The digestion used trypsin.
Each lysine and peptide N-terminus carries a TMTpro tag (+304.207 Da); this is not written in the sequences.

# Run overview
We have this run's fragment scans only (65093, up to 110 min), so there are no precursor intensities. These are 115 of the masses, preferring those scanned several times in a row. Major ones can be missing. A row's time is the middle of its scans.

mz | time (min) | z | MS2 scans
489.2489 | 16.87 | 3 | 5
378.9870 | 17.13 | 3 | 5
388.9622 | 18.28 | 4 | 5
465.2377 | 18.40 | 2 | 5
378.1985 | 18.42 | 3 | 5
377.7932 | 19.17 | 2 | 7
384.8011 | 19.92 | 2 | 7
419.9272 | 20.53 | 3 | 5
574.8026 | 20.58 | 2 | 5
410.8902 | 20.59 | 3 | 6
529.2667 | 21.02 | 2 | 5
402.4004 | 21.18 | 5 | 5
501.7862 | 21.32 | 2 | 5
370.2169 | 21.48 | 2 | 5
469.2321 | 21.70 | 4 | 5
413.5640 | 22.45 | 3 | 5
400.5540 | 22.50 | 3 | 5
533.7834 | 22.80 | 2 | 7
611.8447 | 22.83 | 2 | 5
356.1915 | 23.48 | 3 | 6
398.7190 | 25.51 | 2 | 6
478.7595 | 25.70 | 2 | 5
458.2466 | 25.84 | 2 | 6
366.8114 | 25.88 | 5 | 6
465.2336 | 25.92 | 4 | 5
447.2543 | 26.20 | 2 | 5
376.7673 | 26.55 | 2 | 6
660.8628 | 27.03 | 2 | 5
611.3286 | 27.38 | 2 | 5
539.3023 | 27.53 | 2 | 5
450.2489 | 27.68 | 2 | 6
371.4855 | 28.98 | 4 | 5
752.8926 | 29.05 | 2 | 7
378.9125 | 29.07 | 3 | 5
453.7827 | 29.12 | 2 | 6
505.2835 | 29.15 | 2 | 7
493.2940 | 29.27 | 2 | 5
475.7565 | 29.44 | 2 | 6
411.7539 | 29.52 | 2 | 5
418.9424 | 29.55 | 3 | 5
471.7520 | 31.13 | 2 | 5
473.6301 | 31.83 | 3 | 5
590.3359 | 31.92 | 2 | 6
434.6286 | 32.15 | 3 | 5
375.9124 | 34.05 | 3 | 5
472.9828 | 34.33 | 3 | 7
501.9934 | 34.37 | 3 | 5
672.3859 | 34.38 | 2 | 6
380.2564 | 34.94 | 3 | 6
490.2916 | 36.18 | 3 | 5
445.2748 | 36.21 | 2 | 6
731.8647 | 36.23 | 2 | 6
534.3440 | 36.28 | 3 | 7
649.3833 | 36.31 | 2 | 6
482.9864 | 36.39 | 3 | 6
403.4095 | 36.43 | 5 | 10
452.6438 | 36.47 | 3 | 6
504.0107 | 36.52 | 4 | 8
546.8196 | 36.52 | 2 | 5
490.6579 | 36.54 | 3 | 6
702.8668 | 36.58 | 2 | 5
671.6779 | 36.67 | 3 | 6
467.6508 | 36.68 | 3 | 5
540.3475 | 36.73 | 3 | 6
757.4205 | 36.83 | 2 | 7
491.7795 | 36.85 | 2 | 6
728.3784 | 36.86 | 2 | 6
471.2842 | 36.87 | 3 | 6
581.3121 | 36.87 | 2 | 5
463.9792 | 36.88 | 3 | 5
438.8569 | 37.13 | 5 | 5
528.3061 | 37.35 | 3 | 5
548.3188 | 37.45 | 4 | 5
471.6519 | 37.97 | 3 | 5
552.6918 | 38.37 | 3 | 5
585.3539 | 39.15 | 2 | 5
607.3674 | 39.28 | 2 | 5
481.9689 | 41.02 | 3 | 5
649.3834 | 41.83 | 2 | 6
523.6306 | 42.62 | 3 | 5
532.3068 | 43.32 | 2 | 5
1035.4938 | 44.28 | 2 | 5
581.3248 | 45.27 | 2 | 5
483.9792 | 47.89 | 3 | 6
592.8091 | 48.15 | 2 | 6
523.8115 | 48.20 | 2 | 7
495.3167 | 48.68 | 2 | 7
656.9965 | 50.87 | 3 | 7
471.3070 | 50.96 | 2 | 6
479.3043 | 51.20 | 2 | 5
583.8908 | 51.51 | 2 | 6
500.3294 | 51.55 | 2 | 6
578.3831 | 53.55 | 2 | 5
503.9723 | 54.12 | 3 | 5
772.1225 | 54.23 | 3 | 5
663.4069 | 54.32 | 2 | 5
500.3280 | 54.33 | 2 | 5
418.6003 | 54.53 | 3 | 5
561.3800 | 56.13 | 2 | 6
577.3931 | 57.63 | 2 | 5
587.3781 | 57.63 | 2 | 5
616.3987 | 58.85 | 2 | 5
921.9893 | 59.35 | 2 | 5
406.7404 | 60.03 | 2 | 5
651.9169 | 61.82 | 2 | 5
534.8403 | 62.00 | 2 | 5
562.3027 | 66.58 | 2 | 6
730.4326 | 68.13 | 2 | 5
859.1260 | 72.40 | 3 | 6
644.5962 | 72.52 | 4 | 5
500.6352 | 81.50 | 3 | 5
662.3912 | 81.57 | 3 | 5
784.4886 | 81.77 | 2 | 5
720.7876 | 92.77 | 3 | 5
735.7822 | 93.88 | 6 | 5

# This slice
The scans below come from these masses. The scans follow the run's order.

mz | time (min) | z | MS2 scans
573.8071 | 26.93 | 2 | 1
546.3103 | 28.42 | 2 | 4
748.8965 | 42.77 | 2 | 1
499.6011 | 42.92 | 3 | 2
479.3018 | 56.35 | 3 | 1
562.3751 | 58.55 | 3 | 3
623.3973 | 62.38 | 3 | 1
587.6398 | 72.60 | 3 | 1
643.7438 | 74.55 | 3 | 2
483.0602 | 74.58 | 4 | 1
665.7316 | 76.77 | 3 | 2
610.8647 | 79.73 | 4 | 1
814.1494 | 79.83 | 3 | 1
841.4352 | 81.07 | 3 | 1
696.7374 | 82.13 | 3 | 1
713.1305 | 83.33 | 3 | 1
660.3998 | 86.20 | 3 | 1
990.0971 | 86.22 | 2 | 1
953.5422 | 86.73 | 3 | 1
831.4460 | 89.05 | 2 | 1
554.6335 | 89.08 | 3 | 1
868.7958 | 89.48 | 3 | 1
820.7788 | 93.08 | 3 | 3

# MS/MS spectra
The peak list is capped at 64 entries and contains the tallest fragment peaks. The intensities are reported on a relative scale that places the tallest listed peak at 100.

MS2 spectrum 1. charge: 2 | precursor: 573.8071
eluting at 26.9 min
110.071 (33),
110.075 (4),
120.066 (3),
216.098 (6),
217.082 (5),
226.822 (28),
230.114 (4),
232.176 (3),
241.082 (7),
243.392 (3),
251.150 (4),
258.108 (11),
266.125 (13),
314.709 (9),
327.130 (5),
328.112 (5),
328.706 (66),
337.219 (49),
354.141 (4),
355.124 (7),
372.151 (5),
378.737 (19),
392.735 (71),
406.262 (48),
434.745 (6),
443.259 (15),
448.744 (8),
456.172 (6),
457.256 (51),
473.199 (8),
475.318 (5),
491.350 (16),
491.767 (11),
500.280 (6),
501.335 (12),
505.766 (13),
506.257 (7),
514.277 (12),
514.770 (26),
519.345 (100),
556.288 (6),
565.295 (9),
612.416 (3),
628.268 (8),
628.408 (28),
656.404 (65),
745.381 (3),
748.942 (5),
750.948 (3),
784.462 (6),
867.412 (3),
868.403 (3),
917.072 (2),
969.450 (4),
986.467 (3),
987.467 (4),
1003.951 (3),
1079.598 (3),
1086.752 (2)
Leading candidate: TIHQENT 95%
Peaks accounted for: 519.345 -> b2; 392.735 -> b4^2; 656.404 -> b3; 457.256 -> b5^2; 406.262 -> b1; 110.071 -> imm(H); 628.408 -> a3; 491.350 -> a2; 505.766 -> b6-17^2; 266.125 -> internal HQ; 514.277 -> b6^2; 501.335 -> b2-18; 258.108 -> internal QE; 565.295 -> p-17^2; 448.744 -> b5-17^2; 628.268 -> y5; 473.199 -> y4-18; 216.098 -> y2-18; 784.462 -> b4; 372.151 -> internal QEN; 217.082 -> y2-17; 230.114 -> internal QE-28; 354.141 -> internal QEN-18; 251.150 -> internal IH; 120.066 -> y1

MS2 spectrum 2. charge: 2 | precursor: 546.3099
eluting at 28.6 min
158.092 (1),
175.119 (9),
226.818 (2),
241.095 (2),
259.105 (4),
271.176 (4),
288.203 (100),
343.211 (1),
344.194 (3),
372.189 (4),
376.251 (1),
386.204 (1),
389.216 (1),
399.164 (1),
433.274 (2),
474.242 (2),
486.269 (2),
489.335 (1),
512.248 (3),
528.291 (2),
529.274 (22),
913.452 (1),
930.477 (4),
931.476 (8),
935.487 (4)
Leading candidate: AIEGNQR 90%
Peaks accounted for: 175.119 -> y1; 474.242 -> y4; 158.092 -> y1-17; 489.335 -> b2; 376.251 -> b1

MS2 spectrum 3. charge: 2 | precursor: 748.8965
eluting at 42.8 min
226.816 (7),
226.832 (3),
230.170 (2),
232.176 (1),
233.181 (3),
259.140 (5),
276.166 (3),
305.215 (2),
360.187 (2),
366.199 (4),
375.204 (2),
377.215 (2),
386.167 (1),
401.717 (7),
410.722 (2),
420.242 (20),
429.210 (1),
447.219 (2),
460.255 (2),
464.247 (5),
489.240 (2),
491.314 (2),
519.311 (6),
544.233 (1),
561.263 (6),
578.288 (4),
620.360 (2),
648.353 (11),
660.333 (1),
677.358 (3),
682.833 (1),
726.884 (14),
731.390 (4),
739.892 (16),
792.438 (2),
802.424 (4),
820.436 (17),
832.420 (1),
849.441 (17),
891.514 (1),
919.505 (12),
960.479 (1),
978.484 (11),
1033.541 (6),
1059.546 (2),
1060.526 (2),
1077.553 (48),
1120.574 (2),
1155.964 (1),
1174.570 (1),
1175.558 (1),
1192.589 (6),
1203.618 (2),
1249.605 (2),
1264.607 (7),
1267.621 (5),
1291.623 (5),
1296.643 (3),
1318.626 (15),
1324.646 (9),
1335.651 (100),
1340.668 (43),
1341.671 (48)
Leading candidate: DVETAVNSTTR 99%
Peaks accounted for: 1077.553 -> y10; 420.242 -> b1; 820.436 -> b5; 849.441 -> y8; 739.892 -> p-18^2; 919.505 -> b6; 648.353 -> b3; 978.484 -> y9; 519.311 -> b2; 561.263 -> y5-17; 1033.541 -> b7; 259.140 -> y2-17; 464.247 -> y4; 731.390 -> b4-18; 802.424 -> b5-18; 578.288 -> y5; 276.166 -> y2; 677.358 -> y6; 360.187 -> y3-17; 305.215 -> cleaved tag; 491.314 -> a2; 377.215 -> y3; 620.360 -> a3; 1060.526 -> y10-17; 792.438 -> a5; 1203.618 -> b9-18; 1120.574 -> b8; 447.219 -> y4-17; 1059.546 -> y10-18; 660.333 -> y6-17; 960.479 -> y9-18; 891.514 -> a6; 832.420 -> y8-17

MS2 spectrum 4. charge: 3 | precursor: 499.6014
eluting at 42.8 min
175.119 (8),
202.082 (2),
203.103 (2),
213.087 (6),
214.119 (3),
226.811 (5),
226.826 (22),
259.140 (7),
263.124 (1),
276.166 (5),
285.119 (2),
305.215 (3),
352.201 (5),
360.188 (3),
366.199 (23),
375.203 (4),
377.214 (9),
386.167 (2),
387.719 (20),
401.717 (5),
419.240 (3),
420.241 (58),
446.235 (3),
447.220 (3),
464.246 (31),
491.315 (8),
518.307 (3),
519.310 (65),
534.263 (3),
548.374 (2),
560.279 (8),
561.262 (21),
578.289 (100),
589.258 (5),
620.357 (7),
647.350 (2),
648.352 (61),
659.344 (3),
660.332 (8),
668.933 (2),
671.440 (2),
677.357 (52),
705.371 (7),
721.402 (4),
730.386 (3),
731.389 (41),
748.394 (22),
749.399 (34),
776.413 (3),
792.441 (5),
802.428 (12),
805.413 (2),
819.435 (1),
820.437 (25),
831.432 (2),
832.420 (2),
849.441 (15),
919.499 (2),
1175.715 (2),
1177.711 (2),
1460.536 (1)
The same neutral mass as scan 3, at another charge and at about the same time. Recurring here: scan 3's b5, b6, y2, y3, y4, y5, y6 and y8.
Leading candidate: DVETAVNSTTR 99%
Peaks accounted for: 578.289 -> y5; 519.310 -> b2; 648.352 -> b3; 420.241 -> b1; 677.357 -> y6; 731.389 -> b4-18; 749.399 -> b4; 464.246 -> y4; 820.437 -> b5; 748.394 -> y7; 561.262 -> y5-17; 849.441 -> y8; 802.428 -> b5-18; 377.214 -> y3; 175.119 -> y1; 660.332 -> y6-17; 491.315 -> a2; 560.279 -> y5-18; 259.140 -> y2-17; 620.357 -> a3; 792.441 -> a5; 276.166 -> y2; 721.402 -> a4; 360.188 -> y3-17; 730.386 -> y7-18; 659.344 -> y6-18; 447.220 -> y4-17; 214.119 -> internal VN; 446.235 -> y4-18; 305.215 -> cleaved tag; 831.432 -> y8-18; 202.082 -> internal NS; 919.499 -> b6; 832.420 -> y8-17; 203.103 -> internal TT

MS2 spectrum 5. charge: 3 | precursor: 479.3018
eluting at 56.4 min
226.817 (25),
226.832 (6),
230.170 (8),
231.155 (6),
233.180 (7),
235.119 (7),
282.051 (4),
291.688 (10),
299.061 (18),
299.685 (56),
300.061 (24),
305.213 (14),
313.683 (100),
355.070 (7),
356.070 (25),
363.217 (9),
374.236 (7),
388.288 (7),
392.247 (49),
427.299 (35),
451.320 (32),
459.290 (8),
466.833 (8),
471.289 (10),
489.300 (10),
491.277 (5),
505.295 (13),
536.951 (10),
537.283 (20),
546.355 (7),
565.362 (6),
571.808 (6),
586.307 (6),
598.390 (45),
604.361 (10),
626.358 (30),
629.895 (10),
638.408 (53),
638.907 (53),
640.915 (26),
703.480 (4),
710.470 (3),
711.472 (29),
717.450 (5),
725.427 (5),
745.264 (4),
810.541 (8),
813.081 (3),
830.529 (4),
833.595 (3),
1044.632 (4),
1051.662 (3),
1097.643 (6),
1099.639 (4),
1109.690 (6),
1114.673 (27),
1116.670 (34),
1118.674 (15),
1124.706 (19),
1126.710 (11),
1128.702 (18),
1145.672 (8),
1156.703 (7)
Leading candidate: SPHVIFK 99%
Peaks accounted for: 313.683 -> b3^2; 392.247 -> b1; 598.390 -> y2; 451.320 -> y1; 626.358 -> b3; 711.472 -> y3; 305.213 -> cleaved tag; 471.289 -> b2-18; 489.300 -> b2; 363.217 -> b4^2; 810.541 -> y4; 725.427 -> b4

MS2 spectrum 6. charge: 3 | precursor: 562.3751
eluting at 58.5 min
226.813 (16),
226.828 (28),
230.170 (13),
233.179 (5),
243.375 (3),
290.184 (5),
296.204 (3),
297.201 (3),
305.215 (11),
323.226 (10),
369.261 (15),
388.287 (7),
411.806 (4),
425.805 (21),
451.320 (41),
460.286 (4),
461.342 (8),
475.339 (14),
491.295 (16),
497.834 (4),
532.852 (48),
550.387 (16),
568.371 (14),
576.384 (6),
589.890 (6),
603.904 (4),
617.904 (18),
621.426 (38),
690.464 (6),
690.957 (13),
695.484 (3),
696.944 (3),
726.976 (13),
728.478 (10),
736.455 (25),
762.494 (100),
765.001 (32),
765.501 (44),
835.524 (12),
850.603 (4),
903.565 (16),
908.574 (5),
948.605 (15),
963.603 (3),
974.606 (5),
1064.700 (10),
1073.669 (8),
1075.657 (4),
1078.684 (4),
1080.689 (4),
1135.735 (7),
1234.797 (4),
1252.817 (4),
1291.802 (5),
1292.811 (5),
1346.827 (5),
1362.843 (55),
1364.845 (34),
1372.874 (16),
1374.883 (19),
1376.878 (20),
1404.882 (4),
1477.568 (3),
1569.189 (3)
Leading candidate: KLVDAVK 99%
Peaks accounted for: 532.852 -> b4^2; 451.320 -> y1; 621.426 -> y3; 736.455 -> y4; 425.805 -> b2^2; 617.904 -> b6^2; 550.387 -> y2; 948.605 -> y6; 369.261 -> b1^2; 568.371 -> b5^2; 475.339 -> b3^2; 835.524 -> y5; 305.215 -> cleaved tag; 1064.700 -> b4; 1135.735 -> b5; 1234.797 -> b6; 850.603 -> b2

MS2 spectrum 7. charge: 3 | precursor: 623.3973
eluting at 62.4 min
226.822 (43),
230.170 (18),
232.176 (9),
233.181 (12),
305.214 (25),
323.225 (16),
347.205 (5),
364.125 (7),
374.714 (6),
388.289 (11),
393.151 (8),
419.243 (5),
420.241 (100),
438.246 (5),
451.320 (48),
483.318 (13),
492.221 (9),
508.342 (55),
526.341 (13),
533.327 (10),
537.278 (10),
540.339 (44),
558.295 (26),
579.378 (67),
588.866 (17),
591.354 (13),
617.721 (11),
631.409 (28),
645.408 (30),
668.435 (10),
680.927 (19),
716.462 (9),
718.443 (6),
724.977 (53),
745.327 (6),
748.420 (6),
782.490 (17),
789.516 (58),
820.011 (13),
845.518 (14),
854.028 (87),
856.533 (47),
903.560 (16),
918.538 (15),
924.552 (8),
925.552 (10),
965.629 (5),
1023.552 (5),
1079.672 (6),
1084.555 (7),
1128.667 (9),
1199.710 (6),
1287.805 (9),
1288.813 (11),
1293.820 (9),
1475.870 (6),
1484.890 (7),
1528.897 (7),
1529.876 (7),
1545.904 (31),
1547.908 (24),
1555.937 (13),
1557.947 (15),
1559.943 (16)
Leading candidate: N(deam)LKNPLAGK 99%
Peaks accounted for: 420.241 -> b1; 579.378 -> y3; 789.516 -> y5; 508.342 -> y2; 724.977 -> y8^2; 451.320 -> y1; 540.339 -> b4^2; 645.408 -> b6^2; 305.214 -> cleaved tag; 680.927 -> b7^2; 588.866 -> b5^2; 903.560 -> y6; 483.318 -> b3^2; 617.721 -> p-17^3; 668.435 -> y7^2; 533.327 -> b2; 716.462 -> y8-17^2; 1079.672 -> b4; 965.629 -> b3

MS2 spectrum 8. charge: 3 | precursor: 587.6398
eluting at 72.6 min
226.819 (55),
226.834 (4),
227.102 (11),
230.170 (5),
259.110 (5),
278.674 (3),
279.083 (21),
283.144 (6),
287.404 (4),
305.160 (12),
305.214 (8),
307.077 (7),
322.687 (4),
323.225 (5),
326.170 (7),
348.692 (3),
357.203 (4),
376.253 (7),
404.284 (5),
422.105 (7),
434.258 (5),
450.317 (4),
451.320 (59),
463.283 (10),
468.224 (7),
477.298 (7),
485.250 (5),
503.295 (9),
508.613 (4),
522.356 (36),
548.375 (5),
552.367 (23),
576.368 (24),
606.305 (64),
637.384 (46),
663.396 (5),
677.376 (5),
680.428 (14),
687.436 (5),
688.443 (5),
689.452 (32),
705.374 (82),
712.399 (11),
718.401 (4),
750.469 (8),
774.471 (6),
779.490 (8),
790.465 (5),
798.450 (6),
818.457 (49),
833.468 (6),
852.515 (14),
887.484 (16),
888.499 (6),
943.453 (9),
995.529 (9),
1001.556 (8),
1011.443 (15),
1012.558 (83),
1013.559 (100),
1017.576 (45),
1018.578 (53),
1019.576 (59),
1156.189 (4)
Leading candidate: unassigned
Seems to contain ions of: ASLIYFR, charge 2, m/z 587.35; its peaks: 463.283 -> b2; 485.250 -> y3; 576.368 -> b3; 689.452 -> b4; 798.450 -> y6; 852.515 -> b5

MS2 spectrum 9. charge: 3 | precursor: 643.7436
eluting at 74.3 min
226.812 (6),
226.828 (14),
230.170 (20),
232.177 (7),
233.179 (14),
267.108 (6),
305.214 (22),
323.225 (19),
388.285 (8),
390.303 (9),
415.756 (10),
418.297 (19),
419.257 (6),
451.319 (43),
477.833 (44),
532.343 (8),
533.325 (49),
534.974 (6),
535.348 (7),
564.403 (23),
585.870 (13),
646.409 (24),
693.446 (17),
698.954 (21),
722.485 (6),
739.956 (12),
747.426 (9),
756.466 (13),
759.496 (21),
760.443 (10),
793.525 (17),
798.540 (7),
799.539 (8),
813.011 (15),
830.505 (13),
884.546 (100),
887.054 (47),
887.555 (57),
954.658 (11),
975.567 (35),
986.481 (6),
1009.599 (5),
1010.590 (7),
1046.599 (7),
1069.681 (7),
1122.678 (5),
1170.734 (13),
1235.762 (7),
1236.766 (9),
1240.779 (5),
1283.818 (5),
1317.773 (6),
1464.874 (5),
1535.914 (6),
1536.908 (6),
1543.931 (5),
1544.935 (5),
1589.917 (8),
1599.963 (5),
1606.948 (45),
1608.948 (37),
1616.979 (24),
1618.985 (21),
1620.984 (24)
Leading candidate: LDLLTDAKK 99%
Peaks accounted for: 533.325 -> b2; 477.833 -> y3^2; 451.319 -> y1; 975.567 -> b6; 646.409 -> b3; 305.214 -> cleaved tag; 698.954 -> y7^2; 759.496 -> b4; 418.297 -> b1; 1170.734 -> y5; 585.870 -> y5^2; 756.466 -> y8^2; 739.956 -> b8^2; 954.658 -> y3; 390.303 -> a1; 1069.681 -> y4; 1046.599 -> b7; 535.348 -> y4^2; 1283.818 -> y6

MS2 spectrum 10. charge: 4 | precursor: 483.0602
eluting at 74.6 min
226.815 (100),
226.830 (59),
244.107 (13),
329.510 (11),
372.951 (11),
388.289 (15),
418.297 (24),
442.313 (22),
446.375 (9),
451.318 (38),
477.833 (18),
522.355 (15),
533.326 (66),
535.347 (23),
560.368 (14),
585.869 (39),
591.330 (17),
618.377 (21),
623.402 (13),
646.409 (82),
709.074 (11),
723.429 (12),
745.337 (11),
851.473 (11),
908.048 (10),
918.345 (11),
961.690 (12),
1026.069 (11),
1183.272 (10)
The same neutral mass as scan 9, in a different charge state and at about the same time. The peaks in common include that scan's b1, b2, b3, y1, y3^2, y4^2 and y5^2.
Leading candidate: LDLLTDAKK 99%
Peaks accounted for: 646.409 -> b3; 533.326 -> b2; 585.869 -> y5^2; 451.318 -> y1; 418.297 -> b1; 535.347 -> y4^2; 442.313 -> y2^2; 477.833 -> y3^2

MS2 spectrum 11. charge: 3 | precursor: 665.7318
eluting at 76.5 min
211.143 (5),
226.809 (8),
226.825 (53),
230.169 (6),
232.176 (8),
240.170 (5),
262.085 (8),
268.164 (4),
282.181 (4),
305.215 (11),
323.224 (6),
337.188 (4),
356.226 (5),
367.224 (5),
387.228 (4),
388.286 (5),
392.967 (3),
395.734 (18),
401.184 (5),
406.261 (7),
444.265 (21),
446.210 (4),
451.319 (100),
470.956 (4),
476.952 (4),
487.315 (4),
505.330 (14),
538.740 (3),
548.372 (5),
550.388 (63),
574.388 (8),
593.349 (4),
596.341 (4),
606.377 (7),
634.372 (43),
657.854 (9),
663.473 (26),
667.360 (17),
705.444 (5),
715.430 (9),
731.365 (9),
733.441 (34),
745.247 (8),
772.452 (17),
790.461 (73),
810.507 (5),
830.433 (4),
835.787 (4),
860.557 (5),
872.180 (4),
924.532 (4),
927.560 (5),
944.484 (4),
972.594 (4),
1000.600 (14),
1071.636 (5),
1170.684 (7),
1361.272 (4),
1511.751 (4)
Leading candidate: TVEVGPLANM(ox)LVK 99%
Peaks accounted for: 451.319 -> y1; 790.461 -> b5; 550.388 -> y2; 634.372 -> b3; 733.441 -> b4; 663.473 -> y3; 772.452 -> b5-18; 1000.600 -> b7; 505.330 -> b2; 305.215 -> cleaved tag; 715.430 -> b4-18; 262.085 -> internal NM(ox); 406.261 -> b1; 606.377 -> a3; 705.444 -> a4; 810.507 -> y4; 860.557 -> y5-64; 1071.636 -> b8; 211.143 -> internal PL; 446.210 -> internal LANM(ox); 268.164 -> internal GPL; 282.181 -> internal PLA; 487.315 -> b2-18

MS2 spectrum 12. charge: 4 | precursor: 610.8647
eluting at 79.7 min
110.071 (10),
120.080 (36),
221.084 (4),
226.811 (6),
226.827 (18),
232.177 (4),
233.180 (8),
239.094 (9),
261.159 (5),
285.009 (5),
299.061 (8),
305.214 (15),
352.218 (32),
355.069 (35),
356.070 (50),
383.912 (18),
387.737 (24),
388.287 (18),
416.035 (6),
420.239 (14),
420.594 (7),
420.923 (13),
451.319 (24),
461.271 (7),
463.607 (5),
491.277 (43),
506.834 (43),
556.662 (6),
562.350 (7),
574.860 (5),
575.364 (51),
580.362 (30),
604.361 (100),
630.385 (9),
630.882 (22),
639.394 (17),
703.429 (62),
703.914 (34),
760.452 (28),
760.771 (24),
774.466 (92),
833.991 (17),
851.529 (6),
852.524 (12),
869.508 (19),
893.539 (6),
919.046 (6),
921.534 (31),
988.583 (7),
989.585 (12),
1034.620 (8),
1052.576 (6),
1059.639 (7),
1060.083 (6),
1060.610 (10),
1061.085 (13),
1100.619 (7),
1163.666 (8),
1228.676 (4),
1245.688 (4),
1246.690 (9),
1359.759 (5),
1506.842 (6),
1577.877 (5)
Leading candidate: DALVAFLEQHKEK 99%
Peaks accounted for: 604.361 -> b3; 774.466 -> b5; 703.429 -> b4; 575.364 -> y4^2; 491.277 -> b2; 506.834 -> y3^2; 120.080 -> imm(F); 703.914 -> y6^2; 921.534 -> b6; 580.362 -> y2; 760.452 -> y7^2; 451.319 -> y1; 630.882 -> y5-17^2; 869.508 -> y9^2; 383.912 -> y4^3; 833.991 -> y8^2; 639.394 -> y5^2; 305.214 -> cleaved tag; 420.239 -> b1; 110.071 -> imm(H); 630.385 -> y5-18^2; 1163.666 -> b8; 1034.620 -> b7; 562.350 -> y2-18; 919.046 -> y10^2; 893.539 -> a6; 261.159 -> internal FL

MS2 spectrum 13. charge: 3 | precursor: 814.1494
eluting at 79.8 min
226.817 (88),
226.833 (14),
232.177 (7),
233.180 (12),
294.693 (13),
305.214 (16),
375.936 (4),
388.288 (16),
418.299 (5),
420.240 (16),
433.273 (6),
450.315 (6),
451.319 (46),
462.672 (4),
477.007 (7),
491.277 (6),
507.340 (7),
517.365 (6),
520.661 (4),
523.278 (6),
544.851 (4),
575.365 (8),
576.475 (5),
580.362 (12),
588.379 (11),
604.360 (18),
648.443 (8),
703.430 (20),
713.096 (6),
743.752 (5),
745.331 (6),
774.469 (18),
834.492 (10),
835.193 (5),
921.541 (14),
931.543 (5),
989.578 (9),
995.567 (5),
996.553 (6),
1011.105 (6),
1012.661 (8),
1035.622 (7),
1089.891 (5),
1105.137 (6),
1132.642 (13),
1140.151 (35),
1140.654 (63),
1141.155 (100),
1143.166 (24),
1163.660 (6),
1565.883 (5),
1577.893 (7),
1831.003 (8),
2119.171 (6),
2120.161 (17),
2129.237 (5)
The same neutral mass as scan 12, at another charge and at about the same time. Recurring here: scan 12's b3, b4, b5, b6, b8, y1, y2 and y4^2.
Leading candidate: DALVAFLEQHKEK 99%
Peaks accounted for: 451.319 -> y1; 703.430 -> b4; 604.360 -> b3; 774.469 -> b5; 305.214 -> cleaved tag; 420.240 -> b1; 921.541 -> b6; 580.362 -> y2; 1012.661 -> y3; 575.365 -> y4^2; 1011.105 -> y12^2; 1163.660 -> b8; 491.277 -> b2; 995.567 -> b12^2

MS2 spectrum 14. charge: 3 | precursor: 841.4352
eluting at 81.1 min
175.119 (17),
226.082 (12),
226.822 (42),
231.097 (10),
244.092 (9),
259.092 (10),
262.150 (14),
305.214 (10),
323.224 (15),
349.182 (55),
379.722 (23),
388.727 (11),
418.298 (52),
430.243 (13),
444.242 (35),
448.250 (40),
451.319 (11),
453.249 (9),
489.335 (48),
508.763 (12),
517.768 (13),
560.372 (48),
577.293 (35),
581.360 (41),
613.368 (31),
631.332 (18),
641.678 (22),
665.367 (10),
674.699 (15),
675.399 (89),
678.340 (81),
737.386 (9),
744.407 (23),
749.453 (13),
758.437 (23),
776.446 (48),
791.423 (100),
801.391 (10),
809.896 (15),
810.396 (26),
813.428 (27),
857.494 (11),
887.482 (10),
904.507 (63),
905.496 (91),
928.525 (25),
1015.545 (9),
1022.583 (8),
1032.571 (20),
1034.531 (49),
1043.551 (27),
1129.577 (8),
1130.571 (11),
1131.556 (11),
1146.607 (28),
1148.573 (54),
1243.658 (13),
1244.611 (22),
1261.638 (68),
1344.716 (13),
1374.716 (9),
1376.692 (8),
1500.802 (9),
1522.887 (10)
Leading candidate: LAADTEENIDNQLLTEVSSR 99%
Peaks accounted for: 791.423 -> y7; 905.496 -> b6; 675.399 -> b4; 678.340 -> y6; 1261.638 -> p^2; 904.507 -> y8; 349.182 -> y3; 1148.573 -> b8; 418.298 -> b1; 1034.531 -> b7; 489.335 -> b2; 776.446 -> b5; 560.372 -> b3; 448.250 -> y4; 577.293 -> y5; 444.242 -> y8-17^2; 1146.607 -> y10; 758.437 -> b5-18; 1032.571 -> y9; 175.119 -> y1; 262.150 -> y2; 1243.658 -> b9-18; 430.243 -> y4-18; 226.082 -> internal EN-18; 1131.556 -> b8-17; 1130.571 -> b8-18; 231.097 -> internal TE; 887.482 -> b6-18; 259.092 -> internal EE; 305.214 -> cleaved tag; 244.092 -> internal EN; 1374.716 -> y12; 1015.545 -> y9-17; 1376.692 -> b10; 1129.577 -> y10-17

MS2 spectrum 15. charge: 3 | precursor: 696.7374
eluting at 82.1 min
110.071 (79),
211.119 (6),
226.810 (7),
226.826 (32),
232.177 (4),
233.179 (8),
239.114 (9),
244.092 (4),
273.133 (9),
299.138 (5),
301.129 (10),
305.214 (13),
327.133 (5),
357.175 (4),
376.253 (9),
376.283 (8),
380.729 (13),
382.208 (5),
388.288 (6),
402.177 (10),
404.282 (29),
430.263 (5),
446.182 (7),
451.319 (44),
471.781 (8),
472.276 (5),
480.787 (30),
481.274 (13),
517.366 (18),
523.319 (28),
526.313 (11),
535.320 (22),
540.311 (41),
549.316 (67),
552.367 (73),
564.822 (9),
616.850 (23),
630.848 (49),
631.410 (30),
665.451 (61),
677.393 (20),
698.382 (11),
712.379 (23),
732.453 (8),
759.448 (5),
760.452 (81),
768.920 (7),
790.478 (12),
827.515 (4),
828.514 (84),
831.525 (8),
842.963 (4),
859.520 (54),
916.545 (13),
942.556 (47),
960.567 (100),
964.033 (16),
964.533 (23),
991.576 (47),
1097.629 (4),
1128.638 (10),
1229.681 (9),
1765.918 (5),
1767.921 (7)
Leading candidate: VLNEVTHYYLTK 99%
Peaks accounted for: 960.567 -> b6; 828.514 -> y4; 760.452 -> b4; 110.071 -> imm(H); 552.367 -> y2; 549.316 -> b7^2; 665.451 -> y3; 859.520 -> b5; 630.848 -> b8^2; 991.576 -> y5; 942.556 -> b6-18; 451.319 -> y1; 540.311 -> b7-18^2; 631.410 -> b3; 404.282 -> b1; 712.379 -> b9^2; 517.366 -> b2; 305.214 -> cleaved tag; 1128.638 -> y6; 402.177 -> internal THY; 301.129 -> internal HY; 564.822 -> y6^2; 239.114 -> internal TH; 273.133 -> internal HY-28; 1229.681 -> y7; 732.453 -> a4; 831.525 -> a5; 768.920 -> b10^2; 211.119 -> internal TH-28; 327.133 -> internal YY; 299.138 -> internal YY-28; 842.963 -> y11^2; 244.092 -> internal NE; 1097.629 -> b7; 357.175 -> internal LNE

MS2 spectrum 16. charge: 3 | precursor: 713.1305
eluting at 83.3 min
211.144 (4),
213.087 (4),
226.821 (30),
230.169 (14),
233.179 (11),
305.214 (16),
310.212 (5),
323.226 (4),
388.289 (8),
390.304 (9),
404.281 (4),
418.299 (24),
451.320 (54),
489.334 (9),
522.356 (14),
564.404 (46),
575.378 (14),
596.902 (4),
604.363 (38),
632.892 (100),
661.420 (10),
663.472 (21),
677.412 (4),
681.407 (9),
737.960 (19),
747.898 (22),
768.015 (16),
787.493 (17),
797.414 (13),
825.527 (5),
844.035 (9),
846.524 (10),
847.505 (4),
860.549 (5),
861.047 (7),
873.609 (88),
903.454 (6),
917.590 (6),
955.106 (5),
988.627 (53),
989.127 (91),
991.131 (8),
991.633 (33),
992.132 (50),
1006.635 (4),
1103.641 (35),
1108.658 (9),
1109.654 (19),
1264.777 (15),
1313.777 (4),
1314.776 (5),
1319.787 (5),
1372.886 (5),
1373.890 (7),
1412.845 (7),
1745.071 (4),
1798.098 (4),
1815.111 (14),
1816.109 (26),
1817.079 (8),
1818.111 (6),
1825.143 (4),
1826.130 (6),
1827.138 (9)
Leading candidate: LADLKDPLVLK 99%
Peaks accounted for: 632.892 -> b6^2; 873.609 -> y5; 451.320 -> y1; 564.404 -> y2; 604.363 -> b3; 418.299 -> b1; 663.472 -> y3; 737.960 -> b8^2; 787.493 -> b9^2; 305.214 -> cleaved tag; 1264.777 -> b6; 575.378 -> b5^2; 661.420 -> internal DLK; 844.035 -> b10^2; 489.334 -> b2; 390.304 -> a1; 861.047 -> y10^2 M+1; 860.549 -> y10^2; 310.212 -> internal PLV; 211.144 -> internal PL; 213.087 -> internal DP

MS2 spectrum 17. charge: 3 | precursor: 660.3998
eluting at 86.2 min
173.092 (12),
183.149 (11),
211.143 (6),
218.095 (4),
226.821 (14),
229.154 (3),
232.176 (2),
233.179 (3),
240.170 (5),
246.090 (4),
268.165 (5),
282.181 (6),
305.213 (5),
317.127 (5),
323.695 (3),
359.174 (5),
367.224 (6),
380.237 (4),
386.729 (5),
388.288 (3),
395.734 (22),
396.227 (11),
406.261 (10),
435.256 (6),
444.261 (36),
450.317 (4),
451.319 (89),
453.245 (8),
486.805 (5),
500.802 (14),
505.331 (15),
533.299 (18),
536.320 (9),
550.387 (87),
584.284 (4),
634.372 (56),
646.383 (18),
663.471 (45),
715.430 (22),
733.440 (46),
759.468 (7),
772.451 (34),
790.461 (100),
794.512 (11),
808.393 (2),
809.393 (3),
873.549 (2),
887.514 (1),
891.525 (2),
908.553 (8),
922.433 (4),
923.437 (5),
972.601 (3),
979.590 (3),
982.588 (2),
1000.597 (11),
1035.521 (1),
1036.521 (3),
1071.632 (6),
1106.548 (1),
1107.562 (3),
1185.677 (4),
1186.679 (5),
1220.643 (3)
Against scan 11, this peptide measures about 16.00 Da lighter. Shared peaks include that scan's b3, b4, b5, b7, b8, y1, y2 and y3. Shifted by that mass: scan 11's y4 to 794.512.
Leading candidate: TVEVGPLANMLVK 99%
Peaks accounted for: 790.461 -> b5; 451.319 -> y1; 550.387 -> y2; 634.372 -> b3; 733.440 -> b4; 663.471 -> y3; 772.451 -> b5-18; 715.430 -> b4-18; 505.331 -> b2; 183.149 -> internal PL-28; 1000.597 -> b7; 794.512 -> y4; 406.261 -> b1; 908.553 -> y5; 282.181 -> internal PLA; 211.143 -> internal PL; 1071.632 -> b8; 317.127 -> internal ANM; 268.165 -> internal GPL; 359.174 -> internal NML; 305.213 -> cleaved tag; 1186.679 -> b9 M+1; 246.090 -> internal NM; 1185.677 -> b9; 218.095 -> internal NM-28; 979.590 -> y6; 972.601 -> a7; 891.525 -> y5-17; 982.588 -> b7-18; 887.514 -> b6
Probably co-isolated: NNLILALNDGSFNLR, charge 3, m/z 660.04; its peaks: 533.299 -> b2; 646.383 -> b3; 759.468 -> b4; 808.393 -> y7; 922.433 -> y8; 1035.521 -> y9

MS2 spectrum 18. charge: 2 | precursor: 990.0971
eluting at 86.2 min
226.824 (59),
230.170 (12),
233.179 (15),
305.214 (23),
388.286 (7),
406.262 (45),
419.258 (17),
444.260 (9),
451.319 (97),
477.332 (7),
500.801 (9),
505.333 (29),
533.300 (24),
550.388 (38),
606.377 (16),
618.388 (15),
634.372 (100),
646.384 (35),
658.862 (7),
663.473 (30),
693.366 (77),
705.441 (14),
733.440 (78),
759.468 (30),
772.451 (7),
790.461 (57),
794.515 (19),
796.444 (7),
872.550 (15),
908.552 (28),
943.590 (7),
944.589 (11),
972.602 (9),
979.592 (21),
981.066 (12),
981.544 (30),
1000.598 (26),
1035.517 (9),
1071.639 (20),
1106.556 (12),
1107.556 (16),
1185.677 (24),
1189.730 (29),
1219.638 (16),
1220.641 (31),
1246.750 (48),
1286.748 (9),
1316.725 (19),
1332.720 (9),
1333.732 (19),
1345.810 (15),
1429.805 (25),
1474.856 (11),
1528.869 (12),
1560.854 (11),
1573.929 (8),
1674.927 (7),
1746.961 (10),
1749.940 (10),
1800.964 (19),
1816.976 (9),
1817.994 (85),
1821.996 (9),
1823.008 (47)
The same neutral mass as scan 17, in a different charge state and at about the same time. Shared peaks include scan 17's b8, b9, y1, y2, y3, y4, y5 and y6.
Leading candidate: TVEVGPLANMLVK 99%
Peaks accounted for: 634.372 -> b3; 451.319 -> y1; 733.440 -> b4; 790.461 -> b5; 1246.750 -> y9; 406.262 -> b1; 550.388 -> y2; 663.473 -> y3; 505.333 -> b2; 1189.730 -> y8; 908.552 -> y5; 1000.598 -> b7; 1429.805 -> b11; 1185.677 -> b9; 305.214 -> cleaved tag; 979.592 -> y6; 1071.639 -> b8; 794.515 -> y4; 1316.725 -> b10; 606.377 -> a3; 1345.810 -> y10; 705.441 -> a4; 1528.869 -> b12; 1474.856 -> y11; 972.602 -> a7; 1573.929 -> y12; 477.332 -> a2; 772.451 -> b5-18
Probably co-isolated: NNLILALNDGSFNLR, charge 2, m/z 989.56; its peaks: 533.300 -> b2; 646.384 -> b3; 693.366 -> y6; 759.468 -> b4; 872.550 -> b5; 943.590 -> b6; 1035.517 -> y9; 1106.556 -> y10; 1219.638 -> y11; 1332.720 -> y12

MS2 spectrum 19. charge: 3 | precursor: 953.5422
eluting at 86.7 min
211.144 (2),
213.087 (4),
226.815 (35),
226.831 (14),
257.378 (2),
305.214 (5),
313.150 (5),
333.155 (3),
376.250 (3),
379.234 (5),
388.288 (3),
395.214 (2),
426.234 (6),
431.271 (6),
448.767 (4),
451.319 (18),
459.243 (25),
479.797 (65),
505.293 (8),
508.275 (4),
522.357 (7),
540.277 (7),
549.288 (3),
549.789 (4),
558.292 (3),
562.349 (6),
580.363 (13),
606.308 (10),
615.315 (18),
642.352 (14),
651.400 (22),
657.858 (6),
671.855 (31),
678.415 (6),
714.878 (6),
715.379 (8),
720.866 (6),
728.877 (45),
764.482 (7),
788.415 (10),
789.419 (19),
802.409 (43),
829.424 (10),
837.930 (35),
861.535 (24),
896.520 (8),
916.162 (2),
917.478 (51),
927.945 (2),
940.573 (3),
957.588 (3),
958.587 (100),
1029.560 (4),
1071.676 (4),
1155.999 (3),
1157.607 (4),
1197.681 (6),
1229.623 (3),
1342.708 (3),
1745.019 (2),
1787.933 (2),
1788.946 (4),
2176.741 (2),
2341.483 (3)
Leading candidate: AEHFQPTNINFALLPPLAEK 99%
Peaks accounted for: 958.587 -> y6; 479.797 -> y6^2; 917.478 -> b5; 728.877 -> b10^2; 802.409 -> b11^2; 837.930 -> b12^2; 671.855 -> b9^2; 459.243 -> b5^2; 861.535 -> y5; 651.400 -> y3; 789.419 -> b4; 451.319 -> y1; 615.315 -> b8^2; 642.352 -> b3; 580.363 -> y2; 606.308 -> b8-18^2; 829.424 -> b12-17^2; 505.293 -> b2; 540.277 -> internal PTNIN; 764.482 -> y4; 562.349 -> y2-18; 426.234 -> internal PTNI; 431.271 -> y5^2; 313.150 -> internal PTN; 305.214 -> cleaved tag; 379.234 -> internal PPLA; 1788.946 -> b13 M+1; 508.275 -> internal PPLAE; 549.789 -> b7-18^2 M+1; 1071.676 -> y7; 940.573 -> y6-18; 376.250 -> b1; 558.292 -> b7^2; 1229.623 -> b8; 1342.708 -> b9; 333.155 -> internal NFA; 549.288 -> b7-18^2; 1787.933 -> b13; 395.214 -> b4^2; 211.144 -> internal LP

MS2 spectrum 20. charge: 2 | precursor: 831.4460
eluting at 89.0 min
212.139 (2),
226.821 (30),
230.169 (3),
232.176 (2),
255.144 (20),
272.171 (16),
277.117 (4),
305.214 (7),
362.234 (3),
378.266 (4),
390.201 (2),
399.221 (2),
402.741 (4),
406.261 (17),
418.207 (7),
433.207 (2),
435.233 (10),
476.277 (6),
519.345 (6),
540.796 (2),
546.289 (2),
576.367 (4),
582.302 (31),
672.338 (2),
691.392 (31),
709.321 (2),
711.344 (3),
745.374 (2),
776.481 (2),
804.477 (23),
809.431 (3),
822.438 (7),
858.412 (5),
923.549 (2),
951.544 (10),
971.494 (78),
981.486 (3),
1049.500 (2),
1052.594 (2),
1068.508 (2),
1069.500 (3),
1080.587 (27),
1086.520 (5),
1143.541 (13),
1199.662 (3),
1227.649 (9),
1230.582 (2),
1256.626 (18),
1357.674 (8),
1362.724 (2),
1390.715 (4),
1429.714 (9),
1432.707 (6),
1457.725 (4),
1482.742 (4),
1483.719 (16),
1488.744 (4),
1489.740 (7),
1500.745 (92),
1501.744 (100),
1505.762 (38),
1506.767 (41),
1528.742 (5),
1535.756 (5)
Leading candidate: TLGDLFEFYPR 65%; else TIGDLFEFYPR 35%
These differ only by I and L, which have the same mass.
Peaks accounted for, taking the likeliest candidate: 971.494 -> y7; 582.302 -> y4; 691.392 -> b4; 1080.587 -> b7; 804.477 -> b5; 255.144 -> y2-17; 1256.626 -> y10; 406.261 -> b1; 272.171 -> y2; 1143.541 -> y9; 951.544 -> b6; 435.233 -> y3; 1227.649 -> b8; 822.438 -> p-18^2; 305.214 -> cleaved tag; 418.207 -> y3-17; 519.345 -> b2; 1086.520 -> y8; 858.412 -> y6; 277.117 -> internal FE; 1390.715 -> b9; 576.367 -> b3; 378.266 -> a1; 1069.500 -> y8-17; 1199.662 -> a8; 711.344 -> y5; 1362.724 -> a9; 1068.508 -> y8-18; 390.201 -> internal LFE; 923.549 -> a6; 1052.594 -> a7; 776.481 -> a5; 433.207 -> internal GDLF; 399.221 -> internal LGDL

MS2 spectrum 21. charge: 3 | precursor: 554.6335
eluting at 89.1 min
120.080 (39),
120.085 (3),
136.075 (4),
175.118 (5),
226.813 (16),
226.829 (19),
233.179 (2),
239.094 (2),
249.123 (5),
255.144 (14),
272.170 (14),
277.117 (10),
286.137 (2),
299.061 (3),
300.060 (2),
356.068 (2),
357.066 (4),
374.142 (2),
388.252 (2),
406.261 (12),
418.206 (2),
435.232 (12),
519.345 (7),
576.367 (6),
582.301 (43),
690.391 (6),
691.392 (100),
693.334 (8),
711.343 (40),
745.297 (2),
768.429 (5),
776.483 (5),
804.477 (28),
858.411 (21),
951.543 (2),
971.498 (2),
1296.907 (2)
Leading candidate: TLGDLFEFYPR 65%; else TIGDLFEFYPR 35%
These differ only by I and L, which have the same mass.
Peaks accounted for, taking the likeliest candidate: 691.392 -> b4; 582.301 -> y4; 711.343 -> y5; 120.080 -> imm(F); 804.477 -> b5; 858.411 -> y6; 255.144 -> y2-17; 272.170 -> y2; 406.261 -> b1; 435.232 -> y3; 277.117 -> internal FE; 693.334 -> y5-18; 519.345 -> b2; 576.367 -> b3; 249.123 -> internal FE-28; 776.483 -> a5; 175.118 -> y1; 136.075 -> imm(Y); 418.206 -> y3-17; 286.137 -> internal LGD; 971.498 -> y7; 951.543 -> b6

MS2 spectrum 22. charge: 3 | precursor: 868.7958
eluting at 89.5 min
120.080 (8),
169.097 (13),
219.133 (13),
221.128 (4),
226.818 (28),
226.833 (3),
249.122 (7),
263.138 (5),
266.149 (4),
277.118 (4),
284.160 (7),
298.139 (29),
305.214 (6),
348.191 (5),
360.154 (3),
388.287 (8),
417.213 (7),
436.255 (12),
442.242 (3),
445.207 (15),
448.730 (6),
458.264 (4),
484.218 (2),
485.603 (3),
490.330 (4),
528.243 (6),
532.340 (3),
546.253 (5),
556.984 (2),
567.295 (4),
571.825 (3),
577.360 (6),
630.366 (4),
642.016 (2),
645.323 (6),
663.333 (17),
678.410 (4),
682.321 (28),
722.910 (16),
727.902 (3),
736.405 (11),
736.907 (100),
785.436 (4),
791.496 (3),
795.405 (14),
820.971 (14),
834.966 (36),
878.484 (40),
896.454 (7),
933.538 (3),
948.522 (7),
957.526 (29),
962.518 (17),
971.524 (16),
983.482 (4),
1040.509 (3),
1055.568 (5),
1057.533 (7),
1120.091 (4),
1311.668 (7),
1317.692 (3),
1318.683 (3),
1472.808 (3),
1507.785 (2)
Leading candidate: MMDITSGKPVSWPAEFTV 99%
Peaks accounted for: 736.907 -> b8^2; 878.484 -> b11^2; 834.966 -> b10^2; 298.139 -> internal PAE; 682.321 -> b3; 962.518 -> b12-18^2; 663.333 -> y6; 971.524 -> b12^2; 445.207 -> internal PAEF; 795.405 -> b4; 219.133 -> y2; 169.097 -> internal PA; 436.255 -> b1; 120.080 -> imm(F); 249.122 -> internal FT; 896.454 -> b5; 284.160 -> internal PVS; 645.323 -> y6-18; 305.214 -> cleaved tag; 577.360 -> internal SGK; 546.253 -> internal PAEFT; 348.191 -> y3-18; 1055.568 -> b14^2; 678.410 -> internal TSGK; 1120.091 -> b15^2; 983.482 -> b6; 567.295 -> b2; 277.118 -> internal EF; 266.149 -> internal PVS-18; 490.330 -> internal GK; 221.128 -> internal FT-28; 785.436 -> b9^2; 1472.808 -> b8; 727.902 -> b8-18^2; 1040.509 -> b7; 484.218 -> internal WPAE

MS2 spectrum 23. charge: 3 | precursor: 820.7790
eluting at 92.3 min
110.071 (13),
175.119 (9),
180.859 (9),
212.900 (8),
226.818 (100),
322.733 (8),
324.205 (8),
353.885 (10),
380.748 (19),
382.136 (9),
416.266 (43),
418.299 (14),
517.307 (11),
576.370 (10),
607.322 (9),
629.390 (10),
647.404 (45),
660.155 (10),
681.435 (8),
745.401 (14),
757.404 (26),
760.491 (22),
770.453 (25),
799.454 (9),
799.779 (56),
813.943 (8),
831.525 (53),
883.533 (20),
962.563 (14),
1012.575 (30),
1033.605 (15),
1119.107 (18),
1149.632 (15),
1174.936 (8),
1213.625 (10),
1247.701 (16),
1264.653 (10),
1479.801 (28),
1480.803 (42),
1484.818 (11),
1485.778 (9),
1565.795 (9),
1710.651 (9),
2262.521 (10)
Leading candidate: LGTALAMAVDHEINM(ox)VSLVR 99%
Peaks accounted for: 831.525 -> b6; 647.404 -> b4; 1012.575 -> y9-64; 757.404 -> b12^2; 770.453 -> y7-64; 760.491 -> b5; 883.533 -> y8-64; 1247.701 -> b10; 1149.632 -> y10-64; 1033.605 -> b8; 418.299 -> b1; 962.563 -> b7; 110.071 -> imm(H); 1213.625 -> y10; 576.370 -> b3; 629.390 -> b4-18; 382.136 -> internal DHE; 175.119 -> y1; 607.322 -> y10^2; 813.943 -> b13^2

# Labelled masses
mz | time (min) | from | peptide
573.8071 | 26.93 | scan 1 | TIHQENT
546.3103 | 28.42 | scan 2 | AIEGNQR
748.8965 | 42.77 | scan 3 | DVETAVNSTTR
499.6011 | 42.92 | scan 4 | DVETAVNSTTR
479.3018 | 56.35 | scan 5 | SPHVIFK
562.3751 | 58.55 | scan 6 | KLVDAVK
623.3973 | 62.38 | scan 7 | N(deam)LKNPLAGK
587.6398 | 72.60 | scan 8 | unlabelled
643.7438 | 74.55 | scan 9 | LDLLTDAKK
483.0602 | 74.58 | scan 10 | LDLLTDAKK
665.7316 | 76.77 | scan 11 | TVEVGPLANM(ox)LVK
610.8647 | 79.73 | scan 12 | DALVAFLEQHKEK
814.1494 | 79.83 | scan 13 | DALVAFLEQHKEK
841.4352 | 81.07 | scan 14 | LAADTEENIDNQLLTEVSSR
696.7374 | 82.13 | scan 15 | VLNEVTHYYLTK
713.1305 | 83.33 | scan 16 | LADLKDPLVLK
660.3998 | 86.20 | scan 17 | TVEVGPLANMLVK
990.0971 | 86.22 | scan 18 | TVEVGPLANMLVK
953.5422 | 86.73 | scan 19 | AEHFQPTNINFALLPPLAEK
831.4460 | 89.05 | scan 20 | TLGDLFEFYPR (I or L uncertain)
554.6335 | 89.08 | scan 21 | TLGDLFEFYPR (I or L uncertain)
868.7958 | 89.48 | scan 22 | MMDITSGKPVSWPAEFTV
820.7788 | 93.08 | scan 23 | LGTALAMAVDHEINM(ox)VSLVR